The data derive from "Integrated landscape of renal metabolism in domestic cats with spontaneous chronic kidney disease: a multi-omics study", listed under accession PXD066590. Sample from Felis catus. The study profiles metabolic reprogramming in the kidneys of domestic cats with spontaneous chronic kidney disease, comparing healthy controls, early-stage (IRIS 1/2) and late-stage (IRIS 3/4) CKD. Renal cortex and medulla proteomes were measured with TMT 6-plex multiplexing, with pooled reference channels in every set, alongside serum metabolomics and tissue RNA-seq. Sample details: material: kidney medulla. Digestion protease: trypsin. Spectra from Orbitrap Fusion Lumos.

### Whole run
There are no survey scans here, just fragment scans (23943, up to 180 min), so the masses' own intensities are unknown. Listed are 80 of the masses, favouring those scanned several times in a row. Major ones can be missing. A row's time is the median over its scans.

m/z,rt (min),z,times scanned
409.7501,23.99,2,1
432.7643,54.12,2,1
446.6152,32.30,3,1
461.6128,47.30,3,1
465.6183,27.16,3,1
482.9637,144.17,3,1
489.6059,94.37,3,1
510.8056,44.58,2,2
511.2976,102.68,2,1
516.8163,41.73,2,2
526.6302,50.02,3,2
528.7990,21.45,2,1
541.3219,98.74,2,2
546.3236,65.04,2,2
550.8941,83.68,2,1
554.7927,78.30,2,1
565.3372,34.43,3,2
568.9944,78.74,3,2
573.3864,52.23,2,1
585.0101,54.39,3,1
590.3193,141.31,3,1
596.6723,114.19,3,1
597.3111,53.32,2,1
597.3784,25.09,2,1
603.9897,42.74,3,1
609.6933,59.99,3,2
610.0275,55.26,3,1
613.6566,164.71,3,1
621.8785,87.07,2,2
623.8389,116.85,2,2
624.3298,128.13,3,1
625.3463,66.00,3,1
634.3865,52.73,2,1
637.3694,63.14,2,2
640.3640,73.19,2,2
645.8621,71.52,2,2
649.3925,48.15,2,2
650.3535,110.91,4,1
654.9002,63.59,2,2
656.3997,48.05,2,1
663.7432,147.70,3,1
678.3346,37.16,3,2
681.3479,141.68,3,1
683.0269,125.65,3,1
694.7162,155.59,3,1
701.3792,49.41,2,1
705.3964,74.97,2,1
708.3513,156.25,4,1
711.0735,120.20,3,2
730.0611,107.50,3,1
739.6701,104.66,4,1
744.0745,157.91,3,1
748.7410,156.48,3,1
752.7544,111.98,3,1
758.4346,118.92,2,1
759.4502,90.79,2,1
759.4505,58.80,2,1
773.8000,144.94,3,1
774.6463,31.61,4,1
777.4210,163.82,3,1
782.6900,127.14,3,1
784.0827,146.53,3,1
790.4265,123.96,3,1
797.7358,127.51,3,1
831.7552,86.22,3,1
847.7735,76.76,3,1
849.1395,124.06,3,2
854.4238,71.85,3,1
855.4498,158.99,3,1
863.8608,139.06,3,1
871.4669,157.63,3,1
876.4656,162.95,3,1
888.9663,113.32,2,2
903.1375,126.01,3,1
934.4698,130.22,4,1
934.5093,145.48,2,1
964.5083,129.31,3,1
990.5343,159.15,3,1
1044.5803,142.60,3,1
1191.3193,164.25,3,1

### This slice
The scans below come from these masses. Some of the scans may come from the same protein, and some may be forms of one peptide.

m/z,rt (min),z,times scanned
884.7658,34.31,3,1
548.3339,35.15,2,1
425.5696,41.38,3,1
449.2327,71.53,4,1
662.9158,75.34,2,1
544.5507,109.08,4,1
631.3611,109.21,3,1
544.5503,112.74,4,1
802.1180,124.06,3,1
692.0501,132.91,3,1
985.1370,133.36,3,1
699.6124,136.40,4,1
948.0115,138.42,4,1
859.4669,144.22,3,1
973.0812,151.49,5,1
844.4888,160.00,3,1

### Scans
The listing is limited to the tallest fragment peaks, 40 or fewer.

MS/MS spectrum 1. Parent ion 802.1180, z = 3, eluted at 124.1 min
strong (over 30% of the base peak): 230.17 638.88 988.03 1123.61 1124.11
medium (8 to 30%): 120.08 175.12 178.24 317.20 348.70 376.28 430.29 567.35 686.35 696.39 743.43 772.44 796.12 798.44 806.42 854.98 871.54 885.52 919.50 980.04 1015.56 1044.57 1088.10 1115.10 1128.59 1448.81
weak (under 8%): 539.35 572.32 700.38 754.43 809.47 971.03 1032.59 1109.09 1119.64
Peak assignments: y1 +R (175.12) | y7 (806.42) | y8 +L (919.50) | y9(2+) +K[+229.1629] (638.88) | y11 +GD (1448.81) | y12(2+) +F (798.44) | y13(2+) +L (854.98) | y15(2+) +HE (988.03) | y16(2+) +L (1044.57) | b1 +[+229.1629]-S (317.20) | b2 +L (430.29) | b3 +H (567.35) | b4 +E (696.39) | b4(2+) (348.70) | b5 +L (809.47) | b8 +FGD (1128.59) | b9(2+) +K[+229.1629] (743.43) | b13(2+) (980.04) | b14(2+) +A (1015.56) | b13-H2O(2+) (971.03) | a3 (539.35) | parent-H2O(3+) (796.12) | immonium F (120.08) | cleaved tag (230.17)
Hits:
#1 [+229.1629]-SLHELFGDK[+229.1629]LC[+57.0215]TVASLR 0.99
From: a variant or close relative of Albumin (ALB, P49064)

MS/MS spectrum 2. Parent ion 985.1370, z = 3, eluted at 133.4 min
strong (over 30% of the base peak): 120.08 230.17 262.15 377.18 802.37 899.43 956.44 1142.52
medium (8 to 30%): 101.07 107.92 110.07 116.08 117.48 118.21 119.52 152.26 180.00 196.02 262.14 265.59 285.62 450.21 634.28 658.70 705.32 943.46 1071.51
Peak assignments: none
Hits: unidentified

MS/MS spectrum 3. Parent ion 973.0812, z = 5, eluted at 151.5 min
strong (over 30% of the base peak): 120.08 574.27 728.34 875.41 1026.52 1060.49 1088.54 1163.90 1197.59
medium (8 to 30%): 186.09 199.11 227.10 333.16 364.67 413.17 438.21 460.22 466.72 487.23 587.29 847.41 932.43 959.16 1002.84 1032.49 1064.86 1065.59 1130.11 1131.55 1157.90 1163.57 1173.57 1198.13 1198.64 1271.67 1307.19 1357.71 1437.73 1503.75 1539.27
Peak assignments: y17(2+) (1198.13) | y18(2+) +F (1271.67) | y19(2+) +A (1307.19) | y20(2+) +T (1357.71) | y21(2+) +C[+57.0215] (1437.73) | y27(3+) (1163.57) | b2 +[+229.1629]-DD (460.22) | b3 +N (574.27) | b5 +PG (728.34) | b6 +F (875.41) | b7 +G (932.43) | b8 +Q (1060.49) | b9 +L (1173.57) | a6 (847.41) | a8 (1032.49) | int(GQ) (186.09) | int(TP) (199.11) | int(PE) (227.10) | int(FGQ) (333.16) | int(PEAD) (413.17) | int(PGFGQ) (487.23) | immonium F (120.08) | y17(2+) 13C (1198.64)
Hits:
#1 [+229.1629]-DDNPGFGQLVTPEADAMC[+57.0215]TAFHENEQRFLGK[+229.1629]YLYEIAR 0.90
From: Albumin (ALB, P49064)

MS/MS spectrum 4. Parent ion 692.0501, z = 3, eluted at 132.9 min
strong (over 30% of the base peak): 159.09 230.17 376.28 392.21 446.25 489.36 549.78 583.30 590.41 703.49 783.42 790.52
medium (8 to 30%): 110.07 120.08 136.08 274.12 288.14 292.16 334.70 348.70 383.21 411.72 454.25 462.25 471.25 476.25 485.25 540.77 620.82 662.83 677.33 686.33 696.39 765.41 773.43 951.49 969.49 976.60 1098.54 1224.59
Peak assignments: y1 +K[+229.1629] (376.28) | y2 +I (489.36) | y3 +T (590.41) | y4 +L (703.49) | y5 +S (790.52) | y6 +W (976.60) | b2 +[+229.1629]-TD (446.25) | b3 +H (583.30) | b3(2+) (292.16) | b4 +L (696.39) | b4(2+) (348.70) | b5 +S (783.42) | b5(2+) (392.21) | b6(2+) +W (485.25) | b7 +E (1098.54) | b7(2+) (549.78) | b9(2+) +WS (686.33) | b5-H2O (765.41) | b5-H2O(2+) (383.21) | b6-H2O (951.49) | b6-H2O(2+) (476.25) | b7-H2O(2+) (540.77) | b9-H2O(2+) (677.33) | int(SW) (274.12) | immonium H (110.07) | immonium W (159.09) | cleaved tag (230.17)
Hits:
#1 [+229.1629]-TDHLSWEWSLTIK[+229.1629] 0.99
From: Rho GDP-dissociation inhibitor 1 (ARHGDIA, A0ABI7YR66)

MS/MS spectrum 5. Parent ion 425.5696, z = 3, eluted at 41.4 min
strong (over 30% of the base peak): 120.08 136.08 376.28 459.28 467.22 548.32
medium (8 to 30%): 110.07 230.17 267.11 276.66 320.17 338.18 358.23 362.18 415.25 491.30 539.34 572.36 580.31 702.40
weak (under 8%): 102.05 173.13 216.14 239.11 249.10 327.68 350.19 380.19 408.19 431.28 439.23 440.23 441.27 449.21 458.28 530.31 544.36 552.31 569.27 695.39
Peak assignments: y1 +K[+229.1629] (376.28) | y2 +D (491.30) | y3 +G (548.32) | y4 +F (695.39) | b3 +SLH (338.18) | b4 +E (467.22) | b5 +L (580.31) | y3-H2O (530.31) | b3-H2O (320.17) | b4-H2O (449.21) | a2 (173.13) | a4 (439.23) | a5 (552.31) | int(HE-CO) (239.11) | int(HE-H2O) (249.10) | int(HE) (267.11) | int(LHE-H2O) (362.18) | int(LHE) (380.19) | immonium E (102.05) | immonium H (110.07) | immonium F (120.08) | cleaved tag (230.17)
Hits:
#1 SLHELFGDK[+229.1629] 0.99
From: a variant or close relative of Albumin (ALB, P49064)

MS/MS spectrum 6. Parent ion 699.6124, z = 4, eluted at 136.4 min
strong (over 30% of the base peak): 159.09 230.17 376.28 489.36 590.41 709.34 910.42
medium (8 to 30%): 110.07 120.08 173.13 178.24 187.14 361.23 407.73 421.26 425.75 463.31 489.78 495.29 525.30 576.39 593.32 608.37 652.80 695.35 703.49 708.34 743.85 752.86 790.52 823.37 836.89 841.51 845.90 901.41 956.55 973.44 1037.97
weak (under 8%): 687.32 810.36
Against scan 4, the neutral mass is about 721.29 Da heavier. The peaks in common include that scan's y1, y2, y3, y4 and y5. Moved by the same mass, divided by the ion's charge: scan 4's b3(2+) to 652.80 (b9(2+) here), b4(2+) to 709.34 (b10(2+) here), b5(2+) to 752.86 (b11(2+) here), b6(2+) to 845.90 (b12(2+) here), b7(2+) to 910.42 (b13(2+) here).
Peak assignments: y1 +K[+229.1629] (376.28) | y2 +I (489.36) | y3 +T (590.41) | y4 +L (703.49) | y5 +S (790.52) | b9(2+) (652.80) | b10(2+) +L (709.34) | b11(2+) +S (752.86) | b12(2+) +W (845.90) | b13(2+) +E (910.42) | b11-H2O(2+) (743.85) | b12-H2O(2+) (836.89) | b13-H2O(2+) (901.41) | b15-H2O(2+) (1037.97) | immonium H (110.07) | immonium F (120.08) | immonium W (159.09) | cleaved tag (230.17)
Hits:
#1 FTDDDK[+229.1629]TDHLSWEWSLTIK[+229.1629] 0.99
From: Rho GDP-dissociation inhibitor 1 (ARHGDIA, A0ABI7YR66)

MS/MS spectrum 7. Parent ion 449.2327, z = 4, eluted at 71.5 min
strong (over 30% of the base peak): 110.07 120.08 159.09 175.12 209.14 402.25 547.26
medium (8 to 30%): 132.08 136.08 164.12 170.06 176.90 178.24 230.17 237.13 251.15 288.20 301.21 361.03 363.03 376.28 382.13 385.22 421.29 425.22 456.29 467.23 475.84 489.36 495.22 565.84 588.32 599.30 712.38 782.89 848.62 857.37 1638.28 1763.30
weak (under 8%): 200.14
Peak assignments: y1 +R (175.12) | y2 +I (288.20) | y3 +N (402.25) | y4 +W (588.32) | b2 +HV (237.13) | b5 +NTF (599.30) | b6 +I (712.38) | b7(2+) +H (425.22) | b9(2+) +ED (547.26) | y3-NH3 (385.22) | a2 (209.14) | int(IH) (251.15) | int(HED) (382.13) | int(IHED) (495.22) | immonium H (110.07) | immonium F (120.08) | immonium W (159.09)
Hits:
#1 HVNTFIHEDIWNIR 0.99
From: Ribonuclease 4 (RNASE4, A0ABI7XWQ2)

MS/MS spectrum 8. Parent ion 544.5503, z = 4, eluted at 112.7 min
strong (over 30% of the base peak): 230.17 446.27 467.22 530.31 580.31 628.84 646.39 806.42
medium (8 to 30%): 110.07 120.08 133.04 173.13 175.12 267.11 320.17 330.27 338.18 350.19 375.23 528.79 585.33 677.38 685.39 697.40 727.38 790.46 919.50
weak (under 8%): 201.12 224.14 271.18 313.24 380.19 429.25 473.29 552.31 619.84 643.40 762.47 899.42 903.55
Against scan 1, this peptide measures about 229.16 Da lighter. Shared peaks include scan 1's y1, y7 and y8. Shifted by that mass: scan 1's b2 to 201.12, b3 to 338.18, b4 to 467.22, b5 to 580.31, b8 to 899.42.
Peak assignments: y1 +R (175.12) | y3 +SL (375.23) | y4 +A (446.27) | y6 +TV (646.39) | y7 +C[+57.0215] (806.42) | y8 +L (919.50) | b2 +SL (201.12) | b3 +H (338.18) | b4 +E (467.22) | b5 +L (580.31) | b6 +F (727.38) | b8 +GD (899.42) | b9(2+) +K[+229.1629] (628.84) | b10(2+) +L (685.39) | y2-NH3 (271.18) | y4-NH3 (429.25) | b3-H2O (320.17) | b9-H2O(2+) (619.84) | a2 (173.13) | a5 (552.31) | int(HE) (267.11) | int(LHE) (380.19) | int(DK[+229.1629]) (473.29) | int(GDK[+229.1629]) (530.31) | int(GDK[+229.1629]L) (643.40) | int(FGDK[+229.1629]) (677.38) | immonium H (110.07) | immonium F (120.08) | immonium C(cam) (133.04) | cleaved tag (230.17)
Hits:
#1 SLHELFGDK[+229.1629]LC[+57.0215]TVASLR 0.99
From: a variant or close relative of Albumin (ALB, P49064)

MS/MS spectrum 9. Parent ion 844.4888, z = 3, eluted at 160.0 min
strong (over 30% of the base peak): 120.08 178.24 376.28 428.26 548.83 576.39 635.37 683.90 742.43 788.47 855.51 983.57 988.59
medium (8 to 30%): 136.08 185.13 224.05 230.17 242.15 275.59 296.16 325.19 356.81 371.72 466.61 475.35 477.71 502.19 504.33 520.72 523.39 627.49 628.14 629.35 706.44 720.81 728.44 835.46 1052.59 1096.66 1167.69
Peak assignments: y1 +K[+229.1629] (376.28) | y2 +V (475.35) | y3 +T (576.39) | y7 (1052.59) | b4 (629.35) | b5 +L (742.43) | b6 +L (855.51) | b7 +Q (983.57) | b8 +L (1096.66) | b9 +A (1167.69) | y5-CH4SO (788.47) | y5-NH3 (835.46) | y7-CH4SO (988.59) | int(AL) (185.13) | int(LQ) (242.15) | cleaved tag (230.17)
Hits:
#1 [+229.1629]-AQEALLQLAQALSLM[+15.9949]ETVK[+229.1629] 0.99
From: Perilipin (PLIN3, A0ABI8AS21)

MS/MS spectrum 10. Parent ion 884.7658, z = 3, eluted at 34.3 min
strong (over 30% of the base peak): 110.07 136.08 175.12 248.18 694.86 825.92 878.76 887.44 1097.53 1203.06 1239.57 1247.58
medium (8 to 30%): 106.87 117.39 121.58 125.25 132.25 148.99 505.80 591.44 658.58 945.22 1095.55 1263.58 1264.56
Peak assignments: y1 +R (175.12) | y7 (887.44) | y10 +FN[+0.9840]D (1264.56) | b8 (1095.55) | b10(2+) +HR (694.86) | b12(2+) +FN[+0.9840] (825.92) | b17(2+) (1097.53) | b19(2+) +HF (1239.57) | parent-H2O(3+) (878.76) | immonium H (110.07)
Hits:
#1 [+229.1629]-EAHQSEIAHRFN[+0.9840]DLGEEHFR 0.55
From: Albumin (ALB, P49064), if the peptide is right

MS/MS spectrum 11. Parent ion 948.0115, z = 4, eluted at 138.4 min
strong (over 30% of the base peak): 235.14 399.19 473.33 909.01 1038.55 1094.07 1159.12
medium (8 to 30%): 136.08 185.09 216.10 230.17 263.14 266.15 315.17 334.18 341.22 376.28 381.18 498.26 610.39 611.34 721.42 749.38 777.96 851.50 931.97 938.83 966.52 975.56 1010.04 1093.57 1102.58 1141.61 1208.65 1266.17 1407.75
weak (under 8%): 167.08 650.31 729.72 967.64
Peak assignments: y1 +K[+229.1629] (376.28) | y2 +P (473.33) | y3 +H (610.39) | y4 +K[+229.1629] (967.64) | y8(2+) (721.42) | y9(2+) +L (777.96) | y10(2+) +F (851.50) | y11(2+) +D (909.01) | y12(2+) +D (966.52) | y13(2+) +S (1010.04) | y14(2+) +G (1038.55) | y15(2+) +Q (1102.58) | y16(2+) +L (1159.12) | y17(2+) +V (1208.65) | y18(2+) +D (1266.17) | y21(2+) +PSV (1407.75) | y21(3+) (938.83) | b2 +YV (263.14) | b3 +A (334.18) | b6 +TSQ (650.31) | b7 +V (749.38) | b9 +LL (975.56) | y15-H2O(2+) (1093.57) | y15-NH3(2+) (1094.07) | a2 (235.14) | int(PS-H2O) (167.08) | int(PS) (185.09) | int(SQ) (216.10) | int(SQV) (315.17) | int(QVL) (341.22) | int(PSVD) (399.19) | int(PSVDV) (498.26) | int(PSVDVL) (611.34) | immonium Y (136.08) | cleaved tag (230.17)
Hits:
#1 YVATSQVLLPSVDVLQGSDDFLTC[+57.0215]NVK[+229.1629]HPK[+229.1629] 0.99
From: Ig-like domain-containing protein (A0ABI7Y275)

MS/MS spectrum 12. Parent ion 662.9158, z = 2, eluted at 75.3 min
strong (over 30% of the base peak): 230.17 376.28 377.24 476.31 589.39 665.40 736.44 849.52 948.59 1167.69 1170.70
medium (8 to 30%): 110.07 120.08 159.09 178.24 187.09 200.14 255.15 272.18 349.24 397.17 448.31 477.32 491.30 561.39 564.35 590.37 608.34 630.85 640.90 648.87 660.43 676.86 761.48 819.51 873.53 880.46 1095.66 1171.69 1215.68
Peak assignments: y1 +K[+229.1629] (376.28) | y2 +T (477.32) | y3 +S (564.35) | y4 +T (665.40) | y5 +A (736.44) | y6 +I (849.52) | y7 +V (948.59) | b1 +[+229.1629]-F (377.24) | b2 +V (476.31) | b3 +I (589.39) | b4 +A (660.43) | b5 +T (761.48) | a1 (349.24) | a2 (448.31) | a3 (561.39) | immonium F (120.08) | cleaved tag (230.17)
Hits:
#1 [+229.1629]-FVIATSTK[+229.1629] 0.99
From: 60S ribosomal protein L6 (A0ABI7Y2M1)

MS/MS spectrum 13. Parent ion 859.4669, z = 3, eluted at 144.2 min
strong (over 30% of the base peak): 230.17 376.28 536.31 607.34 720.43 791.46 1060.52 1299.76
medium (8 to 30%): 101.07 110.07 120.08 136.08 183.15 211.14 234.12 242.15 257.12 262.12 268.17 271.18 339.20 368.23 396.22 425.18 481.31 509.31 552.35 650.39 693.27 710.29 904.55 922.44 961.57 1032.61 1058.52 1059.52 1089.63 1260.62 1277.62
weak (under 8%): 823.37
Peak assignments: y1 +K[+229.1629] (376.28) | y2 +C[+57.0215] (536.31) | y3 +A (607.34) | y4 +L (720.43) | y5 +A (791.46) | y6 +I (904.55) | y7 +G (961.57) | y8 +A (1032.61) | y9 +G (1089.63) | y11 +PL (1299.76) | y11(2+) (650.39) | b2 +NF (262.12) | b3 +Y (425.18) | b7 (710.29) | b8 +I (823.37) | b9 +V (922.44) | b13 (1277.62) | b7-NH3 (693.27) | a2 (234.12) | int(PL-CO) (183.15) | int(PL) (211.14) | int(LGA) (242.15) | int(GAQ) (257.12) | int(PLG) (268.17) | int(PLGA) (339.20) | int(AQVP) (396.22) | int(PLGAGI) (509.31) | immonium Q (101.07) | immonium F (120.08) | immonium Y (136.08) | cleaved tag (230.17)
Hits:
#1 NFYGGNGIVGAQVPLGAGIALAC[+57.0215]K[+229.1629] 0.99
From: Pyruvate dehydrogenase E1 component subunit alpha (PDHA1, A0ABI7VXP2)

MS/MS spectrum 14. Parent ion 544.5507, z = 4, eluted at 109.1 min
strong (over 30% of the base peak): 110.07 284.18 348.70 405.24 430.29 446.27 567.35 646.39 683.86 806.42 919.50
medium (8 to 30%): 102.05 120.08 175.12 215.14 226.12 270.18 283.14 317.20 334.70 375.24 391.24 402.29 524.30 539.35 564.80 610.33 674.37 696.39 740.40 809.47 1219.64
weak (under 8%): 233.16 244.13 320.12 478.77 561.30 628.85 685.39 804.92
The same precursor as scan 8, but 4 min earlier. Shared peaks include scan 8's b9(2+), b10(2+), y1, y3, y4, y6, y7 and y8.
Peak assignments: y1 +R (175.12) | y3 +SL (375.24) | y4 +A (446.27) | y6 +TV (646.39) | y7 +C[+57.0215] (806.42) | y8 +L (919.50) | b9(2+) (628.85) | b10(2+) +L (685.39) | int(FGD) (320.12) | immonium E (102.05) | immonium H (110.07) | immonium F (120.08)
Hits:
#1 SLHELFGDK[+229.1629]LC[+57.0215]TVASLR 0.90
From: a variant or close relative of Albumin (ALB, P49064)

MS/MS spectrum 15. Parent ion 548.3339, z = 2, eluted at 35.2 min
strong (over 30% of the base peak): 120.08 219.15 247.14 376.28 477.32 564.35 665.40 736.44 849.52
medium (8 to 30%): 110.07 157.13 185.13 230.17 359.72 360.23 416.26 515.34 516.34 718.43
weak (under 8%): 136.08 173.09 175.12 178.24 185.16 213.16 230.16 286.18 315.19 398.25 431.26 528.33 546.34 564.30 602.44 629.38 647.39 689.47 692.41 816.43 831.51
Relative to scan 12, the neutral mass is about 229.16 Da lighter. Recurring here: that scan's y1, y2, y3, y4, y5 and y6. Moved by the same mass: that scan's b2 to 247.14, b3 to 360.23, b4 to 431.26.
Peak assignments: y1 +K[+229.1629] (376.28) | y2 +T (477.32) | y3 +S (564.35) | y4 +T (665.40) | y5 +A (736.44) | y6 +I (849.52) | b2 +FV (247.14) | b3 +I (360.23) | b4 +A (431.26) | y3-H2O (546.34) | y4-H2O (647.39) | y5-H2O (718.43) | y5-H2O(2+) (359.72) | y6-H2O (831.51) | y6-H2O(2+) (416.26) | a2 (219.15) | int(IA-CO) (157.13) | int(AT) (173.09) | int(IA) (185.13) | int(VI-CO) (185.16) | int(VI) (213.16) | int(IAT) (286.18) | immonium F (120.08) | cleaved tag (230.17)
Hits:
#1 FVIATSTK[+229.1629] 0.99
From: 60S ribosomal protein L6 (A0ABI7Y2M1)

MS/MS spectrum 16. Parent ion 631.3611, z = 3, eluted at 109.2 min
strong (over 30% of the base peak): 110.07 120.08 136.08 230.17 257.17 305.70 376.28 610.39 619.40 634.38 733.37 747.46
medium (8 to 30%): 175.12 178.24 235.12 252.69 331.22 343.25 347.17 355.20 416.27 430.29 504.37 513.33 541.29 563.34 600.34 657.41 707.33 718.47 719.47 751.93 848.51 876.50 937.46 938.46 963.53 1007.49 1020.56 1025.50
Peak assignments: y1 +K[+229.1629] (376.28) | y2 +H (513.33) | y2(2+) (257.17) | y3 +P (610.39) | y3(2+) (305.70) | b2 +[+229.1629]-SV (416.27) | b3 +F (563.34) | b4 +A (634.38) | b5 +L (747.46) | b6 +T (848.51) | b7 +N[+0.9840] (963.53) | b8 +G (1020.56) | a5 (719.47) | int(PH) (235.12) | immonium H (110.07) | immonium F (120.08) | immonium Y (136.08) | cleaved tag (230.17)
Hits:
#1 [+229.1629]-SVFALTN[+0.9840]GVYPHK[+229.1629] 0.90
From: 60S ribosomal protein L6 (A0ABI7Y2M1)

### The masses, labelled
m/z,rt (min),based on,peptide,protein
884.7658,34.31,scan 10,[+229.1629]-EAHQSEIAHRFN[+0.9840]DLGEEHFR (uncertain),"ALB, if the peptide is right"
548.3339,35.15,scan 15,FVIATSTK[+229.1629],60S ribosomal protein L6 (A0ABI7Y2M1)
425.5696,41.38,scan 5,SLHELFGDK[+229.1629],a variant or close relative of ALB
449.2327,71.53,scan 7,HVNTFIHEDIWNIR,RNASE4
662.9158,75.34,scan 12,[+229.1629]-FVIATSTK[+229.1629],60S ribosomal protein L6 (A0ABI7Y2M1)
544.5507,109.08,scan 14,SLHELFGDK[+229.1629]LC[+57.0215]TVASLR,a variant or close relative of ALB
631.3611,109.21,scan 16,[+229.1629]-SVFALTN[+0.9840]GVYPHK[+229.1629],60S ribosomal protein L6 (A0ABI7Y2M1)
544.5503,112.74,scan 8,SLHELFGDK[+229.1629]LC[+57.0215]TVASLR,a variant or close relative of ALB
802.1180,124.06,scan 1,[+229.1629]-SLHELFGDK[+229.1629]LC[+57.0215]TVASLR,a variant or close relative of ALB
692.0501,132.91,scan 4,[+229.1629]-TDHLSWEWSLTIK[+229.1629],ARHGDIA
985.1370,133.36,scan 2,unknown,-
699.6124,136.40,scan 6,FTDDDK[+229.1629]TDHLSWEWSLTIK[+229.1629],ARHGDIA
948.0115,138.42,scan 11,YVATSQVLLPSVDVLQGSDDFLTC[+57.0215]NVK[+229.1629]HPK[+229.1629],Ig-like domain-containing protein (A0ABI7Y275)
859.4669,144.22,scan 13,NFYGGNGIVGAQVPLGAGIALAC[+57.0215]K[+229.1629],PDHA1
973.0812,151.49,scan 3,[+229.1629]-DDNPGFGQLVTPEADAMC[+57.0215]TAFHENEQRFLGK[+229.1629]YLYEIAR,ALB
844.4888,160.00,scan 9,[+229.1629]-AQEALLQLAQALSLM[+15.9949]ETVK[+229.1629],PLIN3

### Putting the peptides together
- Scans 1, 3, 5, 8 and 14: 3 peptides of Albumin (ALB, P49064) or of its close relatives. Scan 10 may belong here too.
- Scans 4 and 6: 2 peptides of Rho GDP-dissociation inhibitor 1 (ARHGDIA, A0ABI7YR66). These scans cover residues 237-255 of its 260 residues.
- Scans 12, 15 and 16: 2 peptides of 60S ribosomal protein L6 (A0ABI7Y2M1). These scans cover residues 218-225 and 298-310 of its 313 residues.